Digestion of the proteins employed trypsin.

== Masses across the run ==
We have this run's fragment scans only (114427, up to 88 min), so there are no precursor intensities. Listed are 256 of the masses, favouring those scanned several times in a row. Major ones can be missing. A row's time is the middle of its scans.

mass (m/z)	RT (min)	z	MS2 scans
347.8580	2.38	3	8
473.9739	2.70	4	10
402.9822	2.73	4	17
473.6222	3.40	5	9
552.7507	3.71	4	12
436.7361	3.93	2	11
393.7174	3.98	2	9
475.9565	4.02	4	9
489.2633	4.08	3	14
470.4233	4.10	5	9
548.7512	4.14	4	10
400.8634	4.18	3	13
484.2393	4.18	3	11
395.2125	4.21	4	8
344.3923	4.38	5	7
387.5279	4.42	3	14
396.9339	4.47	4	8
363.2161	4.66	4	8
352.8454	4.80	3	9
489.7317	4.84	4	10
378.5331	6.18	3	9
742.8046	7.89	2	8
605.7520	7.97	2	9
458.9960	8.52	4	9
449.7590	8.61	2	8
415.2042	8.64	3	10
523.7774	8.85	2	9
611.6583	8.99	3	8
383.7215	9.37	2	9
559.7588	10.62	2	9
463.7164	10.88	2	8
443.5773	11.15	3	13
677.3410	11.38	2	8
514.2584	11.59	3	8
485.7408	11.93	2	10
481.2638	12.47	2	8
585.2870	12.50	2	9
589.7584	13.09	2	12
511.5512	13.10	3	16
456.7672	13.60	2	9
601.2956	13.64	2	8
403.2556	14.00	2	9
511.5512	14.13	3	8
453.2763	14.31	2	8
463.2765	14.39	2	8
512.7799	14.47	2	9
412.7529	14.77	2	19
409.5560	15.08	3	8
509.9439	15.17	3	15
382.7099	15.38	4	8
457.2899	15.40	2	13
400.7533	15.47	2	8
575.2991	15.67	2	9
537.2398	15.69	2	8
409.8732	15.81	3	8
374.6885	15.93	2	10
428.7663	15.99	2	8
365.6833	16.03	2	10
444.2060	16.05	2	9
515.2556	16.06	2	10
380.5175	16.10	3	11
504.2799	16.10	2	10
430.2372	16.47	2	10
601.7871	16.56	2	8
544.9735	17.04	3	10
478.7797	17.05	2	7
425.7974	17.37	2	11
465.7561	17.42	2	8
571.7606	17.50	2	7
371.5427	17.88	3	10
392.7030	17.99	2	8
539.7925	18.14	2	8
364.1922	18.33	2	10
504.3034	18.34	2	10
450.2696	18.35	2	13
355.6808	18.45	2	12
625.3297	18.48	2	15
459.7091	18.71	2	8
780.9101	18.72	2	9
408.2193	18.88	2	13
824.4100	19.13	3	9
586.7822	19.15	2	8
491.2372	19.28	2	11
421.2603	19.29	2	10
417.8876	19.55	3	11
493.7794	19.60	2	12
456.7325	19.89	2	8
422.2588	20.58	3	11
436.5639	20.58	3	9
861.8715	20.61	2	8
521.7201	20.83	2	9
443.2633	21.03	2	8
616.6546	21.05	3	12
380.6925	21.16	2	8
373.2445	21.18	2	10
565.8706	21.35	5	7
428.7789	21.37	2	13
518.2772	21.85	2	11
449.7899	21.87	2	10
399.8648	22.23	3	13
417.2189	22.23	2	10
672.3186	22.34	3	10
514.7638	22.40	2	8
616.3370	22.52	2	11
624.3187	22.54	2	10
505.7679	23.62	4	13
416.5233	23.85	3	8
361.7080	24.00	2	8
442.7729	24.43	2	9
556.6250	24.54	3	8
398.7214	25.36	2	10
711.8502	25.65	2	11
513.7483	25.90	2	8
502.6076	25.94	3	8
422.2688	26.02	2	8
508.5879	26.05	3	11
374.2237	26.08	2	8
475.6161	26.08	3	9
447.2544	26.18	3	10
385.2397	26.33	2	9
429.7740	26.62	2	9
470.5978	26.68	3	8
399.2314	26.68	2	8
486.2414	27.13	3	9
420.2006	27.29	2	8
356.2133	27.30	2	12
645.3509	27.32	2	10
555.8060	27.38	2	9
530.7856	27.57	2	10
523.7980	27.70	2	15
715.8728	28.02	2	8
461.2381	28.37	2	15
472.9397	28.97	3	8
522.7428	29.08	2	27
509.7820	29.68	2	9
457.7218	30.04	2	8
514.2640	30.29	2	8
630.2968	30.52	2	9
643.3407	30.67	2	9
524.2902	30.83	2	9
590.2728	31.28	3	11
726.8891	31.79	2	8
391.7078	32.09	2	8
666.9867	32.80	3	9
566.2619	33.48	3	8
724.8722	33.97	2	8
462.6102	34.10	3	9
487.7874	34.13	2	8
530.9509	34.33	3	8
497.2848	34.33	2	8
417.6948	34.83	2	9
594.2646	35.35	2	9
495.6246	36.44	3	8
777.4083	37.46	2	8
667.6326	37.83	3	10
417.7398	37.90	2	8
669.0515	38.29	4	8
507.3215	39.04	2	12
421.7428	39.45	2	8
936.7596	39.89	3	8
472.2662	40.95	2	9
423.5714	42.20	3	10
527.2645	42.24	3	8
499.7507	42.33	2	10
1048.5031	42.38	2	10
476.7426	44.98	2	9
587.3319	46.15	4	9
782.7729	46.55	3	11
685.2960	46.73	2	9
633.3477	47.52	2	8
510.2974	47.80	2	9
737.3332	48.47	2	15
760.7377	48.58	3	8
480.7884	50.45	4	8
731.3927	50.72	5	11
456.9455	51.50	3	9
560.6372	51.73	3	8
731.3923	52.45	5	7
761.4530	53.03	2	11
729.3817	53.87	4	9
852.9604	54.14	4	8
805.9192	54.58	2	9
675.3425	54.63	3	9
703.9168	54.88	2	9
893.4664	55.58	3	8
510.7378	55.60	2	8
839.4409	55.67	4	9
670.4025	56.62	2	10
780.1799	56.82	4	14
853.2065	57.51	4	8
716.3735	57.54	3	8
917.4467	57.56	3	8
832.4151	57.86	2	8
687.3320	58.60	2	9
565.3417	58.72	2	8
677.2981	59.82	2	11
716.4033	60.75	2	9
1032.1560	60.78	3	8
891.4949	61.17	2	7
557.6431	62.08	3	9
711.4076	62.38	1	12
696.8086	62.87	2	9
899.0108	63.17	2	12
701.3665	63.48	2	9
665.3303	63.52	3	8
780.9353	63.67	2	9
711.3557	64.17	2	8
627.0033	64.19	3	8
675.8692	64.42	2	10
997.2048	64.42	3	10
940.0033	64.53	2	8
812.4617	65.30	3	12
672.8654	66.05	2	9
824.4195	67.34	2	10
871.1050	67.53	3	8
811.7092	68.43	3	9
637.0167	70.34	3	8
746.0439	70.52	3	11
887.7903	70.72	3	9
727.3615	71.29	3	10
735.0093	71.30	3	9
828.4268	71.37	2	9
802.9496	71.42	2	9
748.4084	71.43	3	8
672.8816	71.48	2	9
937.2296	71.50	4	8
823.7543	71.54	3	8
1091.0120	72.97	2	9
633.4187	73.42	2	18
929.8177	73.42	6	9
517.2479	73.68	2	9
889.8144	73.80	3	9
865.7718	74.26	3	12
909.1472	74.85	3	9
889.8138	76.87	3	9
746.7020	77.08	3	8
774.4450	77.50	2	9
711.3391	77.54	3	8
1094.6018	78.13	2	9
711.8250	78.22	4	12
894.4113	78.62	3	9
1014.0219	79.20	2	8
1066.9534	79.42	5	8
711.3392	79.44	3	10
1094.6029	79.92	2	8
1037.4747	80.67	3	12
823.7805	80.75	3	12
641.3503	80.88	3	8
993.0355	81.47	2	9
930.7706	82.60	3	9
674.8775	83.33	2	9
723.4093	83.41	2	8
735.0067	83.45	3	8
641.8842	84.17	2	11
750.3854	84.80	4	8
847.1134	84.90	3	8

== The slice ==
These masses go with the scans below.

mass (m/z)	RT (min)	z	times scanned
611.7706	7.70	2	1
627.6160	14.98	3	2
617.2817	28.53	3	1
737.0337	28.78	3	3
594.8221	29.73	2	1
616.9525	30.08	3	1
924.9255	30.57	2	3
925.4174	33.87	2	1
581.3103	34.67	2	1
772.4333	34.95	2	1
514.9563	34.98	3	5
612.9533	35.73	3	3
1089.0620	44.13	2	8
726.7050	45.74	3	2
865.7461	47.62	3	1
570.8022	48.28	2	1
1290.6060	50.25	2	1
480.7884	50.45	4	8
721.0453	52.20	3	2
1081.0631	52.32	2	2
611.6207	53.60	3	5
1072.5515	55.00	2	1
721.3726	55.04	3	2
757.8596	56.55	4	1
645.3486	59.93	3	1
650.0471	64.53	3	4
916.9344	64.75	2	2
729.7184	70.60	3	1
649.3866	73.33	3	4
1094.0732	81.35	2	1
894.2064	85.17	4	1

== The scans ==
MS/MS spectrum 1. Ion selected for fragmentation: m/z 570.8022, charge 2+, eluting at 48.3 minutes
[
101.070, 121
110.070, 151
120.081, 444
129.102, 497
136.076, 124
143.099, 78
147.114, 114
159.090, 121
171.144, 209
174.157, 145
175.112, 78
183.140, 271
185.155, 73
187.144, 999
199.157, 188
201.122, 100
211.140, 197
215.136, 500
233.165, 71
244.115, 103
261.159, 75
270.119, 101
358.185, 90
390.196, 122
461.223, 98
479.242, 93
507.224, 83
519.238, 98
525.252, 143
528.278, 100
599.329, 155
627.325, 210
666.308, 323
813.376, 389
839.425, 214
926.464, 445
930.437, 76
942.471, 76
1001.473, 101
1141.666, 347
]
Peak assignments: [(147.114, "y1"), (390.196, "y3"), (519.238, "y4"), (666.308, "y5"), (813.376, "y6"), (926.464, "y7"), (215.136, "b2"), (129.102, "y1-H2O"), (187.144, "a2"), (233.165, "internal-LF-CO"), (261.159, "internal-LF"), (120.081, "immonium F")]
Possible identities:
#1 TLLFFENEK | 99%

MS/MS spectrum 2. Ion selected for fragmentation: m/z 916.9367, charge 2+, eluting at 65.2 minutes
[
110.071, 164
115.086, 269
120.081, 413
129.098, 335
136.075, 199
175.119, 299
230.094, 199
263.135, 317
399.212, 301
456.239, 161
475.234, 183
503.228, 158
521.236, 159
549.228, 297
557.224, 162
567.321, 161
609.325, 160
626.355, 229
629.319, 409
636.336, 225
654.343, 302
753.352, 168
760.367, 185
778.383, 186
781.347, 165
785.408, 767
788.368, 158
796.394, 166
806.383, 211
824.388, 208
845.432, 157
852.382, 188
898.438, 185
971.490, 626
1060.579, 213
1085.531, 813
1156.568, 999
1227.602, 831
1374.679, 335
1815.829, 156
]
Peak assignments: [(175.119, "y1"), (399.212, "y3"), (629.319, "y5"), (785.408, "y7"), (971.490, "y8"), (1085.531, "y9"), (1156.568, "y10"), (1227.602, "y11"), (1374.679, "y12"), (115.086, "a2"), (110.071, "immonium H"), (120.081, "immonium F")]
Possible identities:
#1 AANDSFAANWGVMVSHR | 90%

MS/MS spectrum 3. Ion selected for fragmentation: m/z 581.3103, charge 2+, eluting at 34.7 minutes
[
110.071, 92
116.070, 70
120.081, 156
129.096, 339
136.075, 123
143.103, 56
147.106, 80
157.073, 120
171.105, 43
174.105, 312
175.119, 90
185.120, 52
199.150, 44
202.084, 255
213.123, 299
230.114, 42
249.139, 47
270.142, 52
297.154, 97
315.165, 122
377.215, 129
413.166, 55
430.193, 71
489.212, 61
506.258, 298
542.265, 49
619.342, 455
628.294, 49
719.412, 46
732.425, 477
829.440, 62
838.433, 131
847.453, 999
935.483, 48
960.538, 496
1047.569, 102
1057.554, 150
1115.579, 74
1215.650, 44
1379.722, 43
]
Peak assignments: [(175.119, "y1"), (377.215, "y3"), (506.258, "y4"), (619.342, "y5"), (732.425, "y6"), (847.453, "y7"), (960.538, "y8"), (1047.569, "y9"), (202.084, "b2"), (315.165, "b3"), (430.193, "b4"), (829.440, "y7-H2O"), (297.154, "b3-H2O"), (413.166, "b4-NH3")]
Possible identities:
#1 NSLDLLETTR | 99%

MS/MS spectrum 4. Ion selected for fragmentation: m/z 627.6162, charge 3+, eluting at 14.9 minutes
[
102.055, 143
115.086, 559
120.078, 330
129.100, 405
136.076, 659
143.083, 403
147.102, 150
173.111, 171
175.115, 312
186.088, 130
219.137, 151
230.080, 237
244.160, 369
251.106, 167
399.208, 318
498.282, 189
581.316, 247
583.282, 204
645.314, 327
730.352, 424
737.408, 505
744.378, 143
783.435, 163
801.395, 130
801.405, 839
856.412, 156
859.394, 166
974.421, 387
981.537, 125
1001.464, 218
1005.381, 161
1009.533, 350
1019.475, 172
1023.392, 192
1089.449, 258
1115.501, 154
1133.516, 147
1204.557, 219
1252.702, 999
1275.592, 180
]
Compared with scan 2, this peptide measures about 47.97 Da heavier. Recurring here: that scan's y3. Moved by the same mass: that scan's y8 to 1019.475, y9 to 1133.516, y10 to 1204.557, y11 to 1275.592.
Peak assignments: [(399.208, "y3"), (498.282, "y4"), (645.314, "y5"), (744.378, "y6"), (801.405, "y7"), (1019.475, "y8"), (1133.516, "y9"), (1204.557, "y10"), (1275.592, "y11"), (143.083, "b2"), (581.316, "y5-CH4SO"), (737.408, "y7-CH4SO"), (1001.464, "y8-H2O"), (1115.501, "y9-H2O"), (115.086, "a2"), (120.078, "immonium F")]
Possible identities:
#1 AANDSFAANW[Dioxidation]GVM[Oxidation]VSHR | 90%

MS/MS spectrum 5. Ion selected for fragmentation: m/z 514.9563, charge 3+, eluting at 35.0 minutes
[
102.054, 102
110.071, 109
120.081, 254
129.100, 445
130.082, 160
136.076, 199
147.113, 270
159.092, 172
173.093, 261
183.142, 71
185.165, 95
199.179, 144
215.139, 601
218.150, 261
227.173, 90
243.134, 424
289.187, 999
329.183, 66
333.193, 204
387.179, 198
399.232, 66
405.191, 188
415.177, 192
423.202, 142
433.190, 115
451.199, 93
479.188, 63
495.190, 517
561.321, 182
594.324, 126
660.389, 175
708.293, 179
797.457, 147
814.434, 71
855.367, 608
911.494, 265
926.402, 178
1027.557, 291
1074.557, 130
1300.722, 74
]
Peak assignments: [(147.113, "y1"), (218.150, "y2"), (561.321, "y5"), (660.389, "y6"), (797.457, "y7"), (399.232, "y7++"), (911.494, "y8"), (1074.557, "y9"), (594.324, "y10++"), (1300.722, "y11"), (243.134, "b2"), (329.183, "y3-H2O"), (215.139, "a2"), (102.054, "immonium E"), (110.071, "immonium H"), (136.076, "immonium Y")]
Possible identities:
#1 IEILYNHVTLEAK | 99%

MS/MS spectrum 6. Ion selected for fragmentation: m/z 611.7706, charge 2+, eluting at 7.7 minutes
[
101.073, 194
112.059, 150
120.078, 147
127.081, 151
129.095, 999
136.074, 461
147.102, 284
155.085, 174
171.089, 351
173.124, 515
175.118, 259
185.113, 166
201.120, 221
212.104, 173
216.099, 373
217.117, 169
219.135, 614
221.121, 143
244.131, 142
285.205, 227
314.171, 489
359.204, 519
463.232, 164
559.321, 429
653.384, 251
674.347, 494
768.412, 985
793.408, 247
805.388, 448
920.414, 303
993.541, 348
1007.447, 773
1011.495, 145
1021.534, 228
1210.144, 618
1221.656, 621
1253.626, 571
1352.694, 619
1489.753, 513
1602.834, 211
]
Peak assignments: [(175.118, "y1"), (359.204, "y3"), (559.321, "y5"), (674.347, "y6"), (805.388, "y7"), (920.414, "y8"), (1007.447, "y9"), (216.099, "b2")]
Possible identities:
#1 TNSDMDSIPSR | 99%

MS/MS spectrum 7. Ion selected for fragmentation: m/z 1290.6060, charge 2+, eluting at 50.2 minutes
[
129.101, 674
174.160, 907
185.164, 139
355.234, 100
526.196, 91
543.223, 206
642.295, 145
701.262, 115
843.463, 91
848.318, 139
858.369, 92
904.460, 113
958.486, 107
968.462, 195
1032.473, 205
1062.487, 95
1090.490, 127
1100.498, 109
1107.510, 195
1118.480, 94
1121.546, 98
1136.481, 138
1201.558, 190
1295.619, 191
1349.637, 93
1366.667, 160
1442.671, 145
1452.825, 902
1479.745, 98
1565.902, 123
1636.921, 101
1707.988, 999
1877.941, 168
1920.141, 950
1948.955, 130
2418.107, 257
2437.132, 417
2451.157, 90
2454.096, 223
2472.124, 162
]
Peak assignments: [(843.463, "y8"), (958.486, "y9"), (1121.546, "y10"), (1295.619, "y12"), (1366.667, "y13"), (1479.745, "y14"), (543.223, "b5"), (642.295, "b6"), (858.369, "b8"), (1100.498, "b10"), (129.101, "y1-H2O"), (1349.637, "y13-NH3"), (526.196, "b5-NH3")]
Possible identities:
#1 NPEMAVTDLELASSYDAQNAAIQK at M+1 | 90%

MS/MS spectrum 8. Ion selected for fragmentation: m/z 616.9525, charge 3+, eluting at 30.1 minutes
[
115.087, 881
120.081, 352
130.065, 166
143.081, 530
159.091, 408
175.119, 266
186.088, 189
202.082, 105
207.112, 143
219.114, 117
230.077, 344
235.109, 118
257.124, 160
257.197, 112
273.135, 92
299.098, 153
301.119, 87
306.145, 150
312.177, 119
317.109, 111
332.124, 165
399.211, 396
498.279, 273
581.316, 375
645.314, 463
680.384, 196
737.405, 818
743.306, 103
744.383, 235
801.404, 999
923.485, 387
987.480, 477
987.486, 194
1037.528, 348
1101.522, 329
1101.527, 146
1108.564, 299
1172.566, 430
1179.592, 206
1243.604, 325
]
Relative to scan 2, the neutral mass is about 15.98 Da heavier. Shared peaks include scan 2's y1 and y3. Moved by the same mass: scan 2's y8 to 987.480, y9 to 1101.527, y10 to 1172.566, y11 to 1243.604.
Peak assignments: [(175.119, "y1"), (312.177, "y2"), (399.211, "y3"), (498.279, "y4"), (645.314, "y5"), (744.383, "y6"), (801.404, "y7"), (987.480, "y8"), (1101.527, "y9"), (1172.566, "y10"), (1243.604, "y11"), (143.081, "b2"), (257.124, "b3"), (581.316, "y5-CH4SO"), (680.384, "y6-CH4SO"), (737.405, "y7-CH4SO"), (923.485, "y8-CH4SO"), (1037.528, "y9-CH4SO"), (1108.564, "y10-CH4SO"), (115.087, "a2"), (186.088, "internal-AN"), (202.082, "internal-ND-CO"), (207.112, "internal-SF-CO"), (219.114, "internal-FA"), (230.077, "internal-ND"), (235.109, "internal-SF"), (299.098, "internal-NDS-H2O"), (306.145, "internal-SFA"), (317.109, "internal-NDS"), (120.081, "immonium F"), (159.091, "immonium W")]
Possible identities:
#1 AANDSFAANWGVM[Oxidation]VSHR | 99%

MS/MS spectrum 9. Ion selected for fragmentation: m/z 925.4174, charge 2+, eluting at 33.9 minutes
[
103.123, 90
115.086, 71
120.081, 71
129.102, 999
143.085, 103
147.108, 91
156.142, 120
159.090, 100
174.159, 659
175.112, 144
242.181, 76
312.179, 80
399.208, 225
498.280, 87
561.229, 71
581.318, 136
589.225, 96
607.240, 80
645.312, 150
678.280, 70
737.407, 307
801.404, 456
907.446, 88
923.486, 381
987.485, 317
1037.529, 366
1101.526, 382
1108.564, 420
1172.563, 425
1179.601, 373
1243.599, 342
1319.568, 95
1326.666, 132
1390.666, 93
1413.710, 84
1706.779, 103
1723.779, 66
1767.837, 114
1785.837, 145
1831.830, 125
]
Against scan 8, this peptide measures about 0.98 Da heavier. Shared peaks include scan 8's y3, y4, y5, y7, y8, y9, y10 and y11.
Peak assignments: [(312.179, "y2"), (399.208, "y3"), (498.280, "y4"), (645.312, "y5"), (801.404, "y7"), (987.485, "y8"), (1101.526, "y9"), (1172.563, "y10"), (1243.599, "y11"), (1390.666, "y12"), (607.240, "b6"), (678.280, "b7"), (581.318, "y5-CH4SO"), (737.407, "y7-CH4SO"), (923.486, "y8-CH4SO"), (1037.529, "y9-CH4SO"), (1108.564, "y10-CH4SO"), (1179.601, "y11-CH4SO"), (1326.666, "y12-CH4SO"), (1413.710, "y13-CH4SO"), (589.225, "b6-H2O"), (115.086, "a2"), (120.081, "immonium F"), (159.090, "immonium W")]
Possible identities:
#1 AAN[Deamidated]DSFAANWGVM[Oxidation]VSHR | 90%

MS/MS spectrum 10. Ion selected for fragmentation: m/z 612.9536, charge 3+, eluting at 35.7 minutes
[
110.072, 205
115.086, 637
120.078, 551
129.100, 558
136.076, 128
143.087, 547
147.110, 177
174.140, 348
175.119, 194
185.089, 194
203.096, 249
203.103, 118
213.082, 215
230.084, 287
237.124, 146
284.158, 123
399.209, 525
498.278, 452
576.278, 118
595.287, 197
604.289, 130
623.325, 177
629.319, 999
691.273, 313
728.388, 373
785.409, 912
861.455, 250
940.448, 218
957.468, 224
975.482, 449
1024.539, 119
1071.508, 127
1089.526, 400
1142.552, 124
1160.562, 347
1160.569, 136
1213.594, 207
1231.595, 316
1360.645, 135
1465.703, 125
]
Compared with scan 2, the neutral mass is about 3.98 Da heavier. The peaks in common include that scan's y1, y3, y5 and y7. Shifted by that mass: that scan's y8 to 975.482, y9 to 1089.526, y10 to 1160.562, y11 to 1231.595.
Peak assignments: [(175.119, "y1"), (399.209, "y3"), (498.278, "y4"), (629.319, "y5"), (728.388, "y6"), (785.409, "y7"), (975.482, "y8"), (1089.526, "y9"), (1160.562, "y10"), (1231.595, "y11"), (1465.703, "y13"), (957.468, "y8-H2O"), (1071.508, "y9-H2O"), (1142.552, "y10-H2O"), (1213.594, "y11-H2O"), (115.086, "a2"), (110.072, "immonium H")]
Possible identities:
#1 AANDSFAANW[Trp->Kynurenin]GVMVSHR | 90%

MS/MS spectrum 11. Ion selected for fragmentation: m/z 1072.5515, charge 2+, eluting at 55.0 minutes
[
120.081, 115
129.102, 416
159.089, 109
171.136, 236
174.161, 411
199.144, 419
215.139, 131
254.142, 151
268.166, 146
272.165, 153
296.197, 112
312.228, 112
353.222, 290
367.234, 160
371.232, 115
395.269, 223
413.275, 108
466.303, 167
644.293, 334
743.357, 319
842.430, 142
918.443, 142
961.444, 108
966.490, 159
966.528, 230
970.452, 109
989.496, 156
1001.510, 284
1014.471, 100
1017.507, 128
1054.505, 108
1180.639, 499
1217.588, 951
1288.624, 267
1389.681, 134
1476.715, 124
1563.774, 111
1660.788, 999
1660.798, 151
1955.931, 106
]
Peak assignments: [(644.293, "y6"), (743.357, "y7"), (842.430, "y8"), (989.496, "y9"), (1217.588, "y11"), (1288.624, "y12"), (1389.681, "y13"), (1476.715, "y14"), (1660.788, "y16"), (199.144, "b2"), (312.228, "b3"), (413.275, "b4"), (129.102, "y1-H2O"), (395.269, "b4-H2O"), (466.303, "b5-H2O"), (215.139, "internal-IT"), (120.081, "immonium F")]
Possible identities:
#1 VVITAPSSTAPMFVVGVN[Ammonia-loss]EDK | 70%

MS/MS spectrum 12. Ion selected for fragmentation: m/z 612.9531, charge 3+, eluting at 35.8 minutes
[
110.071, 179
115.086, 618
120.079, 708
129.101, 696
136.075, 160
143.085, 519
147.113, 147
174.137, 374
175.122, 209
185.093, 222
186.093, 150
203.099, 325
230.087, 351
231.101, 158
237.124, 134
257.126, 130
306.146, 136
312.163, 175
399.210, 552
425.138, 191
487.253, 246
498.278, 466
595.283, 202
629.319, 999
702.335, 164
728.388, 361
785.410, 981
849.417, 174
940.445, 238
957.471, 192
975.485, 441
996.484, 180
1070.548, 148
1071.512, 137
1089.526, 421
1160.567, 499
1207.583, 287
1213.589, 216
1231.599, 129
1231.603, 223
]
The same precursor as scan 10 and at about the same time. The peaks in common include scan 10's y4, y5, y6, y7, y8, y9, y10 and y11.
Peak assignments: [(399.210, "y3"), (498.278, "y4"), (629.319, "y5"), (728.388, "y6"), (785.410, "y7"), (975.485, "y8"), (1089.526, "y9"), (1160.567, "y10"), (1231.599, "y11"), (257.126, "b3"), (957.471, "y8-H2O"), (1071.512, "y9-H2O"), (1213.589, "y11-H2O"), (115.086, "a2"), (306.146, "internal-SFA"), (110.071, "immonium H"), (120.079, "immonium F")]
Possible identities:
#1 AANDSFAANW[Trp->Kynurenin]GVMVSHR | 90%

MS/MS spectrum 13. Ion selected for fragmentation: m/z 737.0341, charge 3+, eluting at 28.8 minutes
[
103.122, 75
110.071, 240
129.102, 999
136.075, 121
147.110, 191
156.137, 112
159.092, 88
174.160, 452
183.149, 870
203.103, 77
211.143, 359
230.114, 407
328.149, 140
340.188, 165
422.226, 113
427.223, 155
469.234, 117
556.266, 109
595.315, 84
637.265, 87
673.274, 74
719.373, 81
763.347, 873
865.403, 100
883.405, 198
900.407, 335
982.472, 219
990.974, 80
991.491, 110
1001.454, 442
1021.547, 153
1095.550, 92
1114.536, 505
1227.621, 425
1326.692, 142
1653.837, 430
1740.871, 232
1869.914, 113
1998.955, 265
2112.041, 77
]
Peak assignments: [(147.110, "y1"), (422.226, "y4"), (763.347, "y7"), (900.407, "y8"), (1001.454, "y9"), (1114.536, "y10"), (1227.621, "y11"), (1326.692, "y12"), (1653.837, "y15"), (1740.871, "y16"), (1869.914, "y17"), (1998.955, "y18"), (2112.041, "y19"), (211.143, "b2"), (340.188, "b3"), (469.234, "b4"), (556.266, "b5"), (883.405, "b8"), (982.472, "b9"), (1095.550, "b10"), (129.102, "y1-H2O"), (159.092, "y3-H2O++"), (203.103, "y4-NH3++"), (719.373, "y13-H2O++"), (990.974, "y18-H2O++"), (865.403, "b8-H2O"), (183.149, "a2"), (328.149, "internal-PTE"), (110.071, "immonium H")]
Possible identities:
#1 PIEESPTEVILTHPEDSSTK | 99%

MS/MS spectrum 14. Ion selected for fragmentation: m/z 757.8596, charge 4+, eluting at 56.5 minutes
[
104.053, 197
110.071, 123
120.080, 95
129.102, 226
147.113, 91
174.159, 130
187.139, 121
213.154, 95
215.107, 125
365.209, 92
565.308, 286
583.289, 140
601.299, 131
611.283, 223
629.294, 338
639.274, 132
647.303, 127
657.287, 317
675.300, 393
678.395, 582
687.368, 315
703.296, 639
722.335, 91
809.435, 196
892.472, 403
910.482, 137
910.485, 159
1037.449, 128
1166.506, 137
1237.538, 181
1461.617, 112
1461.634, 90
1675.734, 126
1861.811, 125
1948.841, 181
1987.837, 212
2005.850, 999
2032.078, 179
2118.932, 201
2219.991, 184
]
Peak assignments: [(147.113, "y1"), (722.335, "y6"), (1037.449, "y9"), (1166.506, "y10"), (1237.538, "y11"), (1461.617, "y13"), (1675.734, "y15"), (1861.811, "y16"), (1948.841, "y17"), (2005.850, "y18"), (2118.932, "y19"), (2219.991, "y20"), (565.308, "b6"), (678.395, "b7"), (809.435, "b8"), (910.482, "b9"), (129.102, "y1-H2O"), (1987.837, "y18-H2O"), (892.472, "b9-H2O"), (104.053, "immonium M"), (110.071, "immonium H"), (120.080, "immonium F")]
Possible identities:
#1 HVSLAGLMTIGSWDVSHAEGEENQDFAK | 99%

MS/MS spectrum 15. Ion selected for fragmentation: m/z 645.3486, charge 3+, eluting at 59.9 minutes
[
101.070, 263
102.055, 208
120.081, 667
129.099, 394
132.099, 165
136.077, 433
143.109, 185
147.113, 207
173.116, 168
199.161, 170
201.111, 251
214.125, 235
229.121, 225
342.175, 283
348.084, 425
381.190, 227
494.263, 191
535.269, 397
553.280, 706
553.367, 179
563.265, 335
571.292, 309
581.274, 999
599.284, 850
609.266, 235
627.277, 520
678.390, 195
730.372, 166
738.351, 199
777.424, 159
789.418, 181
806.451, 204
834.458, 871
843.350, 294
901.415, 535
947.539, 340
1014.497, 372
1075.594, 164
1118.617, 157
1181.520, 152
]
Peak assignments: [(147.113, "y1"), (494.263, "y4"), (678.390, "y6"), (806.451, "y7"), (738.351, "b8"), (901.415, "b9"), (1014.497, "b10"), (789.418, "y7-NH3"), (101.070, "immonium Q"), (136.077, "immonium Y")]
Possible identities:
#1 GVQHSTAGYLLQALLSM[Oxidation]K at M+1 | 90%

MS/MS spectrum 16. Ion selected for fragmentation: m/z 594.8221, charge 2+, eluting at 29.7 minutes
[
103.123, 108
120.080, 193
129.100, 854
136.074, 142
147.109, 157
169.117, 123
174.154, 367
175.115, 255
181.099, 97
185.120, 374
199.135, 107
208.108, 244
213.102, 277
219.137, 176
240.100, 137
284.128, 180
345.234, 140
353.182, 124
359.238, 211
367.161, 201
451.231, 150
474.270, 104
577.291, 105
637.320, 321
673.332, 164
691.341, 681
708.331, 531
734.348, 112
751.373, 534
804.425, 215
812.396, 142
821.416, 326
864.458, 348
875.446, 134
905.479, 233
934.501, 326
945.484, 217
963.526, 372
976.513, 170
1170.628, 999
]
Peak assignments: [(359.238, "y3"), (474.270, "y4"), (637.320, "y5"), (751.373, "y6"), (864.458, "y7"), (963.526, "y8"), (734.348, "y6-NH3"), (208.108, "b2-H2O"), (812.396, "b7-H2O"), (136.074, "immonium Y")]
Possible identities:
#1 QPVLNYDALR | 99%

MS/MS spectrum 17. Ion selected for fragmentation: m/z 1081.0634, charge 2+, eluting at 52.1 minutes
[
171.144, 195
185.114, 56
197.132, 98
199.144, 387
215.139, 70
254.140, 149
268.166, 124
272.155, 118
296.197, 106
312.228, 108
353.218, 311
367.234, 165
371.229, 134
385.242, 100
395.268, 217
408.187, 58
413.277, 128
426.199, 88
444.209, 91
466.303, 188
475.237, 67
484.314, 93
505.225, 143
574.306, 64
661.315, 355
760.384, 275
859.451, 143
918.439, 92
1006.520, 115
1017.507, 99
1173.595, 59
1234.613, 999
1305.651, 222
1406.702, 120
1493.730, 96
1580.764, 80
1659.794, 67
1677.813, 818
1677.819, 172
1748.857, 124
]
Peak assignments: [(505.225, "y4"), (661.315, "y6"), (760.384, "y7"), (859.451, "y8"), (1006.520, "y9"), (1234.613, "y11"), (1305.651, "y12"), (1406.702, "y13"), (1493.730, "y14"), (1580.764, "y15"), (1677.813, "y16"), (1748.857, "y17"), (199.144, "b2"), (312.228, "b3"), (413.277, "b4"), (484.314, "b5"), (1659.794, "y16-H2O"), (395.268, "b4-H2O"), (466.303, "b5-H2O"), (215.139, "internal-IT"), (385.242, "internal-VITA"), (444.209, "internal-PSSTA"), (475.237, "internal-PMFV"), (574.306, "internal-PMFVV")]
Possible identities:
#1 VVITAPSSTAPMFVVGVNEDK | 99%

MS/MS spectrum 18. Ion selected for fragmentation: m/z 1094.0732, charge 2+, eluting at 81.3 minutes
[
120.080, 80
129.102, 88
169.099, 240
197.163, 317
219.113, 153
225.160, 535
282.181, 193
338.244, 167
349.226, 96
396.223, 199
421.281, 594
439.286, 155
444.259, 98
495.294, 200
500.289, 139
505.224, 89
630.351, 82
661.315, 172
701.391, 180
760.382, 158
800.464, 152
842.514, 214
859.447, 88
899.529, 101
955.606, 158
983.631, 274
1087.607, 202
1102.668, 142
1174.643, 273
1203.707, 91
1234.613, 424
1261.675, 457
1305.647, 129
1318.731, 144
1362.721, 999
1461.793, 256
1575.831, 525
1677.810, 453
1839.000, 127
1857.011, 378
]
Compared with scan 17, the neutral mass is about 26.02 Da heavier. The peaks in common include that scan's y4, y6, y7, y8, y11, y12 and y16. Shifted by that mass: scan 17's b2 to 225.160, b3 to 338.244, b4 to 439.286.
Peak assignments: [(505.224, "y4"), (661.315, "y6"), (760.382, "y7"), (859.447, "y8"), (1234.613, "y11"), (1305.647, "y12"), (1677.810, "y16"), (225.160, "b2"), (338.244, "b3"), (439.286, "b4"), (129.102, "y1-H2O"), (421.281, "b4-H2O"), (197.163, "a2"), (120.080, "immonium F")]
Possible identities:
#1 [Delta:H(2)C(2)]-VVITAPSSTAPMFVVGVNEDK | 85%

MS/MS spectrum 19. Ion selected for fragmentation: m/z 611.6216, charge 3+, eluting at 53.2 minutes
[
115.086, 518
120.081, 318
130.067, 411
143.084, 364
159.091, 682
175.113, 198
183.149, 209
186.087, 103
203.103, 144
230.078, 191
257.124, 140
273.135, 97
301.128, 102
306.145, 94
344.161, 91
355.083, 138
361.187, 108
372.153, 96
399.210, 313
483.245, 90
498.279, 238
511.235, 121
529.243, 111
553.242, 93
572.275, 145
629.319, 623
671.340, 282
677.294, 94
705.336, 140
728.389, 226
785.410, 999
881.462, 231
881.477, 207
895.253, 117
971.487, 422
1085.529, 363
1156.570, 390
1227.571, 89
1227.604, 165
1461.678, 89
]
Same neutral mass as scan 2, in a different charge state, but 12 min earlier. Recurring here: that scan's y3, y5, y7, y8, y9, y10 and y11.
Peak assignments: [(399.210, "y3"), (498.279, "y4"), (629.319, "y5"), (728.389, "y6"), (785.410, "y7"), (971.487, "y8"), (1085.529, "y9"), (1156.570, "y10"), (1227.604, "y11"), (143.084, "b2"), (257.124, "b3"), (372.153, "b4"), (677.294, "b7"), (115.086, "a2"), (186.087, "internal-AN"), (230.078, "internal-ND"), (273.135, "internal-NW-CO"), (301.128, "internal-NW"), (306.145, "internal-SFA"), (120.081, "immonium F"), (159.091, "immonium W")]
Possible identities:
#1 AANDSFAANWGVMVSHR | 99%

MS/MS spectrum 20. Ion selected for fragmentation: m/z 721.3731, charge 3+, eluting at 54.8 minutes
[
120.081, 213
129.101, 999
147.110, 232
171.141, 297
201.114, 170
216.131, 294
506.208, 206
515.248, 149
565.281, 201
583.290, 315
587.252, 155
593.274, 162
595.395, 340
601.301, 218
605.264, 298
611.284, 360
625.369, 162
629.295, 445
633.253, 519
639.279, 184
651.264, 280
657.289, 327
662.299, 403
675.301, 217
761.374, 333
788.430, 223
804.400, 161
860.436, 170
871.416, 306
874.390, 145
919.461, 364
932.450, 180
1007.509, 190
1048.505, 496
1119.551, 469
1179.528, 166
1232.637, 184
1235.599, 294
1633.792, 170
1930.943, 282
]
Compared with scan 17, the neutral mass is about 0.99 Da heavier. Moved by the same mass: scan 17's y4 to 506.208, y6 to 662.299, y7 to 761.374, y8 to 860.436, y9 to 1007.509.
Peak assignments: [(147.110, "y1"), (506.208, "y4"), (662.299, "y6"), (761.374, "y7"), (860.436, "y8"), (1007.509, "y9"), (1235.599, "y11"), (129.101, "y1-H2O"), (120.081, "immonium F")]
Possible identities:
#1 VVITAPSSTAPMFVVGVN[Deamidated]EDK | 85%

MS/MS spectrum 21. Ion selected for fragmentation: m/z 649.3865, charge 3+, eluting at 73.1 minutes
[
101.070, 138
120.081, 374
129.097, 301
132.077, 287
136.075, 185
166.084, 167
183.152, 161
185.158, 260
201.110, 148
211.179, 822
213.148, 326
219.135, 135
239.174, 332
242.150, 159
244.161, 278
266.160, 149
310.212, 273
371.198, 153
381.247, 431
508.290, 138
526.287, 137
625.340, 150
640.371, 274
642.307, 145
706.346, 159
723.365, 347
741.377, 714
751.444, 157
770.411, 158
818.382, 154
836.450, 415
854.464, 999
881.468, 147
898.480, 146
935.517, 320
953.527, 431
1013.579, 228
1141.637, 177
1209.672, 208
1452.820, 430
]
Peak assignments: [(244.161, "y2"), (751.444, "y6"), (1013.579, "y8"), (1141.637, "y9"), (1452.820, "y12"), (239.174, "b2"), (310.212, "b3"), (381.247, "b4"), (211.179, "a2"), (242.150, "internal-VAA"), (508.290, "internal-LEHK"), (101.070, "immonium Q"), (136.075, "immonium Y")]
Possible identities:
#1 [Delta:H(2)C(2)]-IVAALPTIQYVLEHKPK | 85%

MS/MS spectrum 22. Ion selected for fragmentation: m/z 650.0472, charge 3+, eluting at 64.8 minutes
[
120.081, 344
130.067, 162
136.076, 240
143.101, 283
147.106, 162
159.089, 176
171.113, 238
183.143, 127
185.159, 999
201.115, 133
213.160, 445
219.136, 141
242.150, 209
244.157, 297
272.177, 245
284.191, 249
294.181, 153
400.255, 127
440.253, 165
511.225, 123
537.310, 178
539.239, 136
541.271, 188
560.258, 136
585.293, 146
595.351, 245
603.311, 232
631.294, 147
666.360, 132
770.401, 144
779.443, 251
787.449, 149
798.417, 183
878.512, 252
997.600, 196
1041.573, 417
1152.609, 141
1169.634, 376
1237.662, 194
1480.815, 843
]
Peak assignments: [(400.255, "y3"), (537.310, "y4"), (666.360, "y5"), (779.443, "y6"), (878.512, "y7"), (1041.573, "y8"), (1169.634, "y9"), (1480.815, "y12"), (213.160, "b2"), (1152.609, "y9-NH3"), (242.150, "internal-VAA"), (440.253, "internal-PTIQ"), (603.311, "internal-PTIQY"), (136.076, "immonium Y")]
Possible identities:
#1 IVAALPTIQYVLEHK[Formyl]PK | 85%

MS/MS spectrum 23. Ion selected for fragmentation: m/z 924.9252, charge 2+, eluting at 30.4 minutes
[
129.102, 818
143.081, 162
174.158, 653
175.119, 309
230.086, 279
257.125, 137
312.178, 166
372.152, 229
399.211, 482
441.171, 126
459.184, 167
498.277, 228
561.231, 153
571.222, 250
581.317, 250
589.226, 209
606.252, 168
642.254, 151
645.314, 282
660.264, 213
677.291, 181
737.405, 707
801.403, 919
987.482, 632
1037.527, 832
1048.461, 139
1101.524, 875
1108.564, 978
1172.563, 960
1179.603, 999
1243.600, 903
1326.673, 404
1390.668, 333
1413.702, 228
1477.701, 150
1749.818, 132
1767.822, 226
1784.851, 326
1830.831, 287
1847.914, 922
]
Same neutral mass as scan 8, at another charge and at about the same time. The peaks in common include that scan's y3, y4, y5, y7, y8, y9, y10 and y11.
Peak assignments: [(175.119, "y1"), (312.178, "y2"), (399.211, "y3"), (498.277, "y4"), (645.314, "y5"), (801.403, "y7"), (987.482, "y8"), (1101.524, "y9"), (1172.563, "y10"), (1243.600, "y11"), (1390.668, "y12"), (1477.701, "y13"), (143.081, "b2"), (257.125, "b3"), (372.152, "b4"), (459.184, "b5"), (606.252, "b6"), (677.291, "b7"), (581.317, "y5-CH4SO"), (737.405, "y7-CH4SO"), (1037.527, "y9-CH4SO"), (1108.564, "y10-CH4SO"), (1179.603, "y11-CH4SO"), (1326.673, "y12-CH4SO"), (1413.702, "y13-CH4SO"), (441.171, "b5-H2O"), (589.226, "b6-NH3"), (660.264, "b7-NH3")]
Possible identities:
#1 AANDSFAANWGVM[Oxidation]VSHR | 99%

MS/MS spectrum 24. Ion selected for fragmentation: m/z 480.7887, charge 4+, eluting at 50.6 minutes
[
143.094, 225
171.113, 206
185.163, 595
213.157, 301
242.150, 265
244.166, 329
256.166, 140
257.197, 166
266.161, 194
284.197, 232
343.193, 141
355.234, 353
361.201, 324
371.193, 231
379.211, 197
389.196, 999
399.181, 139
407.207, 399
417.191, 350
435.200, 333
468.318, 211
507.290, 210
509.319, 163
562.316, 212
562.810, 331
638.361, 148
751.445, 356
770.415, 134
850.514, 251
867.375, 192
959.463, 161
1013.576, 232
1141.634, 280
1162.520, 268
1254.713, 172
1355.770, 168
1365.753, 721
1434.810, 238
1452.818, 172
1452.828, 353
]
Relative to scan 21, this peptide measures about 26.01 Da lighter. Recurring here: that scan's y2, y6, y8, y9 and y12. Moved by the same mass: scan 21's b2 to 213.157, b3 to 284.197, b4 to 355.234.
Peak assignments: [(244.166, "y2"), (509.319, "y4"), (638.361, "y5"), (751.445, "y6"), (850.514, "y7"), (1013.576, "y8"), (507.290, "y8++"), (1141.634, "y9"), (1254.713, "y10"), (1355.770, "y11"), (1452.818, "y12"), (213.157, "b2"), (284.197, "b3"), (355.234, "b4"), (468.318, "b5"), (562.316, "y9-H2O++"), (562.810, "y9-NH3++"), (1434.810, "y12-H2O"), (185.163, "a2"), (171.113, "internal-VA"), (242.150, "internal-IQ"), (256.166, "internal-AAL"), (266.161, "internal-HK")]
Possible identities:
#1 IVAALPTIQYVLEHKPK | 99%

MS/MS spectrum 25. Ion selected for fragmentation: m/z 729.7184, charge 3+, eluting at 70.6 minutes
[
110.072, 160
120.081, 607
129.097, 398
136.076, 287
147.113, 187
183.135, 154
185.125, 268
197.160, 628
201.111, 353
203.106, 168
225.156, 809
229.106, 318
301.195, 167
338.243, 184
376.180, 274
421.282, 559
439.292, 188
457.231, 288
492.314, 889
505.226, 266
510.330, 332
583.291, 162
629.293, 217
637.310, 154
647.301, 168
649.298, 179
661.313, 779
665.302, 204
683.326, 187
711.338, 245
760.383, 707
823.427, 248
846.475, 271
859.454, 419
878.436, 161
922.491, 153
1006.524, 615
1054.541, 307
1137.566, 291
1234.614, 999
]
The same neutral mass as scan 18, at another charge, but 11 min earlier. Recurring here: scan 18's b2, b3, b4, y4, y6, y7, y8 and y11.
Peak assignments: [(147.113, "y1"), (505.226, "y4"), (661.313, "y6"), (760.383, "y7"), (859.454, "y8"), (1006.524, "y9"), (1137.566, "y10"), (1234.614, "y11"), (225.156, "b2"), (338.243, "b3"), (439.292, "b4"), (510.330, "b5"), (421.282, "b4-H2O"), (492.314, "b5-H2O"), (120.081, "immonium F")]
Possible identities:
#1 [Delta:H(2)C(2)]-VVITAPSSTAPMFVVGVNEDK | 85%

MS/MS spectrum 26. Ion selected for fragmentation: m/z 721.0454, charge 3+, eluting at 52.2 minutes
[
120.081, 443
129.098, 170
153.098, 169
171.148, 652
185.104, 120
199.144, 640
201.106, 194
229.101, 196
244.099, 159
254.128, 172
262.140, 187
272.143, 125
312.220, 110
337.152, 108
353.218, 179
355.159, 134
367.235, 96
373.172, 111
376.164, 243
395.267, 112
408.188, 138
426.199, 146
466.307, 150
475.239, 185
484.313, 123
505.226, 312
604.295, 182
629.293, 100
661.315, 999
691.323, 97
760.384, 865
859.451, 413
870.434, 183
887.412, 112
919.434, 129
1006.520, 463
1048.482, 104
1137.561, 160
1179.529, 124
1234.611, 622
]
The same neutral mass as scan 17, at another charge and at about the same time. Shared peaks include that scan's b2, b5, y4, y6, y7, y8, y9 and y11.
Peak assignments: [(262.140, "y2"), (505.226, "y4"), (604.295, "y5"), (661.315, "y6"), (760.384, "y7"), (859.451, "y8"), (1006.520, "y9"), (1137.561, "y10"), (1234.611, "y11"), (199.144, "b2"), (484.313, "b5"), (373.172, "y3-H2O"), (395.267, "b4-H2O"), (466.307, "b5-H2O"), (171.148, "a2"), (201.106, "internal-PM-CO"), (229.101, "internal-PM"), (475.239, "internal-PMFV"), (120.081, "immonium F")]
Possible identities:
#1 VVITAPSSTAPMFVVGVNEDK | 99%

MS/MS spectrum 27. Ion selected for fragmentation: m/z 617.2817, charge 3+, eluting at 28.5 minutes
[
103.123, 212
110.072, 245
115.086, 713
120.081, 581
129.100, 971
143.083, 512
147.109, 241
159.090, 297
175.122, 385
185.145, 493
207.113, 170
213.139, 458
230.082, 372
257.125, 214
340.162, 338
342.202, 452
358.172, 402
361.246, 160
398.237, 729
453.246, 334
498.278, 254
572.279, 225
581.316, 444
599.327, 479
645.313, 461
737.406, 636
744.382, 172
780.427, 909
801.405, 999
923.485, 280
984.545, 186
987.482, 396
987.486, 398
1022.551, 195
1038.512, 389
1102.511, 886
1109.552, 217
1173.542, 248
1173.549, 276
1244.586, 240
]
Same neutral mass as scan 9, in a different charge state, but 5 min earlier. A modification may sit on another residue here, which would move the fragments between the two sites. Recurring here: that scan's y4, y5, y7 and y8.
Peak assignments: [(175.122, "y1"), (498.278, "y4"), (645.313, "y5"), (744.382, "y6"), (801.405, "y7"), (987.482, "y8"), (1102.511, "y9"), (1173.549, "y10"), (1244.586, "y11"), (143.083, "b2"), (257.125, "b3"), (581.316, "y5-CH4SO"), (737.406, "y7-CH4SO"), (923.485, "y8-CH4SO"), (1038.512, "y9-CH4SO"), (1109.552, "y10-CH4SO"), (115.086, "a2"), (110.072, "immonium H"), (120.081, "immonium F"), (159.090, "immonium W")]
Possible identities:
#1 AANDSFAAN[Deamidated]WGVM[Oxidation]VSHR | 99%

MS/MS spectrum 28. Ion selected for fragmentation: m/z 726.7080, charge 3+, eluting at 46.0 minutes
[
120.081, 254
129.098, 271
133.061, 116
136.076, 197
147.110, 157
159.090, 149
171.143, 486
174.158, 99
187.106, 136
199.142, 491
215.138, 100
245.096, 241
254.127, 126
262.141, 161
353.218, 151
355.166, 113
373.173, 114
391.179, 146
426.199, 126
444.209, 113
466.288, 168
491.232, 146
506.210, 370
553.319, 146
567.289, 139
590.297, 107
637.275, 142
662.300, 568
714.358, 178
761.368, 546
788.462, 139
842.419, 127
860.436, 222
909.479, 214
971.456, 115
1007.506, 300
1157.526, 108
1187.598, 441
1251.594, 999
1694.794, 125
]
Compared with scan 20, this peptide measures about 16.00 Da heavier. Recurring here: scan 20's y4, y6, y7, y8 and y9. Moved by the same mass: that scan's y11 to 1251.594.
Peak assignments: [(262.141, "y2"), (391.179, "y3"), (506.210, "y4"), (662.300, "y6"), (761.368, "y7"), (860.436, "y8"), (1007.506, "y9"), (1251.594, "y11"), (1694.794, "y16"), (199.142, "b2"), (373.173, "y3-H2O"), (245.096, "y4-NH3++"), (842.419, "y8-H2O"), (1187.598, "y11-CH4SO"), (215.138, "internal-IT"), (444.209, "internal-PSSTA"), (491.232, "internal-PM[Oxidation]FV"), (590.297, "internal-PM[Oxidation]FVV"), (120.081, "immonium F")]
Possible identities:
#1 VVITAPSSTAPM[Oxidation]FVVGVN[Deamidated]EDK | 75%
#2 VVITAPSSTAP[Oxidation]MFVVGVN[Deamidated]EDK | 20%
The doubt is over which residue is modified.

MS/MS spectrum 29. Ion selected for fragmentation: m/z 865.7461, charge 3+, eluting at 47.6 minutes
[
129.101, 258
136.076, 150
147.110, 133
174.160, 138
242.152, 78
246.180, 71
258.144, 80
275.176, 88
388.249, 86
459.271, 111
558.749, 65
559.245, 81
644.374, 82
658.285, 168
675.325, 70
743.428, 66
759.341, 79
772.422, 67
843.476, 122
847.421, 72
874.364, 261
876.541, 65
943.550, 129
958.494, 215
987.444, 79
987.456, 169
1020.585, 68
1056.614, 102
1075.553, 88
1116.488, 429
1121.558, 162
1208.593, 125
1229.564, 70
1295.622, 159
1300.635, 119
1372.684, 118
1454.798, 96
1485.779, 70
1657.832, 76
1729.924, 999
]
Peak assignments: [(275.176, "y2"), (388.249, "y3"), (644.374, "y6"), (772.422, "y7"), (843.476, "y8"), (958.494, "y9"), (1121.558, "y10"), (1208.593, "y11"), (1295.622, "y12"), (658.285, "b6"), (759.341, "b7"), (874.364, "b8"), (987.444, "b9"), (1116.488, "b10"), (1229.564, "b11"), (129.101, "y1-H2O"), (258.144, "y2-NH3"), (675.325, "y13-NH3++"), (242.152, "internal-IQ"), (136.076, "immonium Y")]
Possible identities:
#1 NPEM[Oxidation]AVTDLELASSYDAQNAAIQK | 98%

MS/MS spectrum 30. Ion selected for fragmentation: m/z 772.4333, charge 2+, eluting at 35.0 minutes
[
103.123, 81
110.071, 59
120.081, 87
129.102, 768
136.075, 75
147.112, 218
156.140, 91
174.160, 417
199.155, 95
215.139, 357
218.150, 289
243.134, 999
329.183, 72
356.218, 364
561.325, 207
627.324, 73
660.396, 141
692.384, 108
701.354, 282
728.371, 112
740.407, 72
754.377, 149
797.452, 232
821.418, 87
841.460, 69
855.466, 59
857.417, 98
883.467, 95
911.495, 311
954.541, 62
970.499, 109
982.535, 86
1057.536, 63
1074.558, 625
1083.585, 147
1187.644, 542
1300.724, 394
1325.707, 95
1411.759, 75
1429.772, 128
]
Peak assignments: [(147.112, "y1"), (218.150, "y2"), (561.325, "y5"), (660.396, "y6"), (797.452, "y7"), (911.495, "y8"), (1074.558, "y9"), (1187.644, "y10"), (1300.724, "y11"), (1429.772, "y12"), (243.134, "b2"), (356.218, "b3"), (883.467, "b7"), (982.535, "b8"), (1083.585, "b9"), (1325.707, "b11"), (129.102, "y1-H2O"), (329.183, "y3-H2O"), (1057.536, "y9-NH3"), (1411.759, "y12-H2O"), (215.139, "a2"), (954.541, "a8"), (110.071, "immonium H"), (136.075, "immonium Y")]
Possible identities:
#1 IEILYNHVTLEAK at M+1 | 99%

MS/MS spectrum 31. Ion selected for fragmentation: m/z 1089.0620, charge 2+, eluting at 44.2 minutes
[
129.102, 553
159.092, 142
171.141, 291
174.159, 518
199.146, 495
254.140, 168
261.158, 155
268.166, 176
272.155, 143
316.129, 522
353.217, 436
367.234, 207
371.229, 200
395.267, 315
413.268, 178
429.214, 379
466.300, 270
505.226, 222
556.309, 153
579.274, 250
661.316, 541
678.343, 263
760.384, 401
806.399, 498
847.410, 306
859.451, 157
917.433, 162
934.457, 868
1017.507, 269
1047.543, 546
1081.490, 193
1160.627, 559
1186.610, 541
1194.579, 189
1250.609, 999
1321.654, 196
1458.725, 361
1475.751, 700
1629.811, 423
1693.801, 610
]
Against scan 26, the neutral mass is about 16.00 Da heavier. Shared peaks include that scan's b2, y4, y6, y7 and y8. Shifted by that mass: scan 26's y11 to 1250.609.
Peak assignments: [(505.226, "y4"), (661.316, "y6"), (760.384, "y7"), (859.451, "y8"), (1250.609, "y11"), (1321.654, "y12"), (1693.801, "y16"), (847.410, "y16++"), (199.146, "b2"), (129.102, "y1-H2O"), (1186.610, "y11-CH4SO"), (1629.811, "y16-CH4SO"), (395.267, "b4-H2O"), (466.300, "b5-H2O")]
Possible identities:
#1 VVITAPSSTAPM[Oxidation]FVVGVNEDK | 90%

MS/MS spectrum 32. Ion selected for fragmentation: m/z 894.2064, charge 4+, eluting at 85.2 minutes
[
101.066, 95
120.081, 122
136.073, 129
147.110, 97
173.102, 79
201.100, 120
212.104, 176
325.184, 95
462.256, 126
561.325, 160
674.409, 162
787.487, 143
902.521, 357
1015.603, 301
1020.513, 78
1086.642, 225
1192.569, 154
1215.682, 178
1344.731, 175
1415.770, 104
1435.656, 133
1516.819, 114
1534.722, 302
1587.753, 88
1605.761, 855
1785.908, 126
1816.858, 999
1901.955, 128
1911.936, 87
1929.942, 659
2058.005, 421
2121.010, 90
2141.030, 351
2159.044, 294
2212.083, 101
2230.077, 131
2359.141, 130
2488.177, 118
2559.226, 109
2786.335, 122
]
Peak assignments: [(462.256, "y4"), (561.325, "y5"), (674.409, "y6"), (787.487, "y7"), (902.521, "y8"), (1015.603, "y9"), (1086.642, "y10"), (1215.682, "y11"), (1344.731, "y12"), (1415.770, "y13"), (1516.819, "y14"), (1020.513, "b10"), (1192.569, "b12"), (1435.656, "b15"), (1534.722, "b16"), (1605.761, "b17"), (1816.858, "b19"), (1929.942, "b20"), (2058.005, "b21"), (2159.044, "b22"), (2230.077, "b23"), (2359.141, "b24"), (2488.177, "b25"), (2559.226, "b26"), (1587.753, "b17-H2O"), (1911.936, "b20-H2O"), (2141.030, "b22-H2O"), (2212.083, "b23-H2O"), (1901.955, "a20"), (212.104, "internal-PN")]
Possible identities:
#1 KRYGSSAGNVGDEGGVAPNIQTAEEALDLIVDSIK | 99%

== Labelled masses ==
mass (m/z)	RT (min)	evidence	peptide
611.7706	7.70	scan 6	TNSDMDSIPSR
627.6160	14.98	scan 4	AANDSFAANW[Dioxidation]GVM[Oxidation]VSHR
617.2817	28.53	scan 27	AANDSFAAN[Deamidated]WGVM[Oxidation]VSHR
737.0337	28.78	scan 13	PIEESPTEVILTHPEDSSTK
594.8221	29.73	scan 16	QPVLNYDALR
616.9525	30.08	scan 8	AANDSFAANWGVM[Oxidation]VSHR
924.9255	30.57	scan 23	AANDSFAANWGVM[Oxidation]VSHR
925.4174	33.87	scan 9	AAN[Deamidated]DSFAANWGVM[Oxidation]VSHR
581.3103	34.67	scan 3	NSLDLLETTR
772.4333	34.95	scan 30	IEILYNHVTLEAK at M+1
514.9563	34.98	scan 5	IEILYNHVTLEAK
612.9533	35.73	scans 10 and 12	AANDSFAANW[Trp->Kynurenin]GVMVSHR
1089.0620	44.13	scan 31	VVITAPSSTAPM[Oxidation]FVVGVNEDK
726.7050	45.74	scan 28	VVITAPSSTAPM[Oxidation]FVVGVN[Deamidated]EDK (site uncertain)
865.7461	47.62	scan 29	NPEM[Oxidation]AVTDLELASSYDAQNAAIQK
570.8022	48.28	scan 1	TLLFFENEK
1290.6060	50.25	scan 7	NPEMAVTDLELASSYDAQNAAIQK at M+1
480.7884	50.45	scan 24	IVAALPTIQYVLEHKPK
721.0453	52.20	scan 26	VVITAPSSTAPMFVVGVNEDK
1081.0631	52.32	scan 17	VVITAPSSTAPMFVVGVNEDK
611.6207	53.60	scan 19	AANDSFAANWGVMVSHR
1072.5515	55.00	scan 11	VVITAPSSTAPMFVVGVN[Ammonia-loss]EDK (uncertain)
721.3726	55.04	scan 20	VVITAPSSTAPMFVVGVN[Deamidated]EDK
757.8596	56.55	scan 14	HVSLAGLMTIGSWDVSHAEGEENQDFAK
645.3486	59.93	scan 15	GVQHSTAGYLLQALLSM[Oxidation]K at M+1
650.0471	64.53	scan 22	IVAALPTIQYVLEHK[Formyl]PK
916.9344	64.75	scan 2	AANDSFAANWGVMVSHR
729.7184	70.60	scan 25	[Delta:H(2)C(2)]-VVITAPSSTAPMFVVGVNEDK
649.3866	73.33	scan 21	[Delta:H(2)C(2)]-IVAALPTIQYVLEHKPK
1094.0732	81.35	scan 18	[Delta:H(2)C(2)]-VVITAPSSTAPMFVVGVNEDK
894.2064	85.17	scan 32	KRYGSSAGNVGDEGGVAPNIQTAEEALDLIVDSIK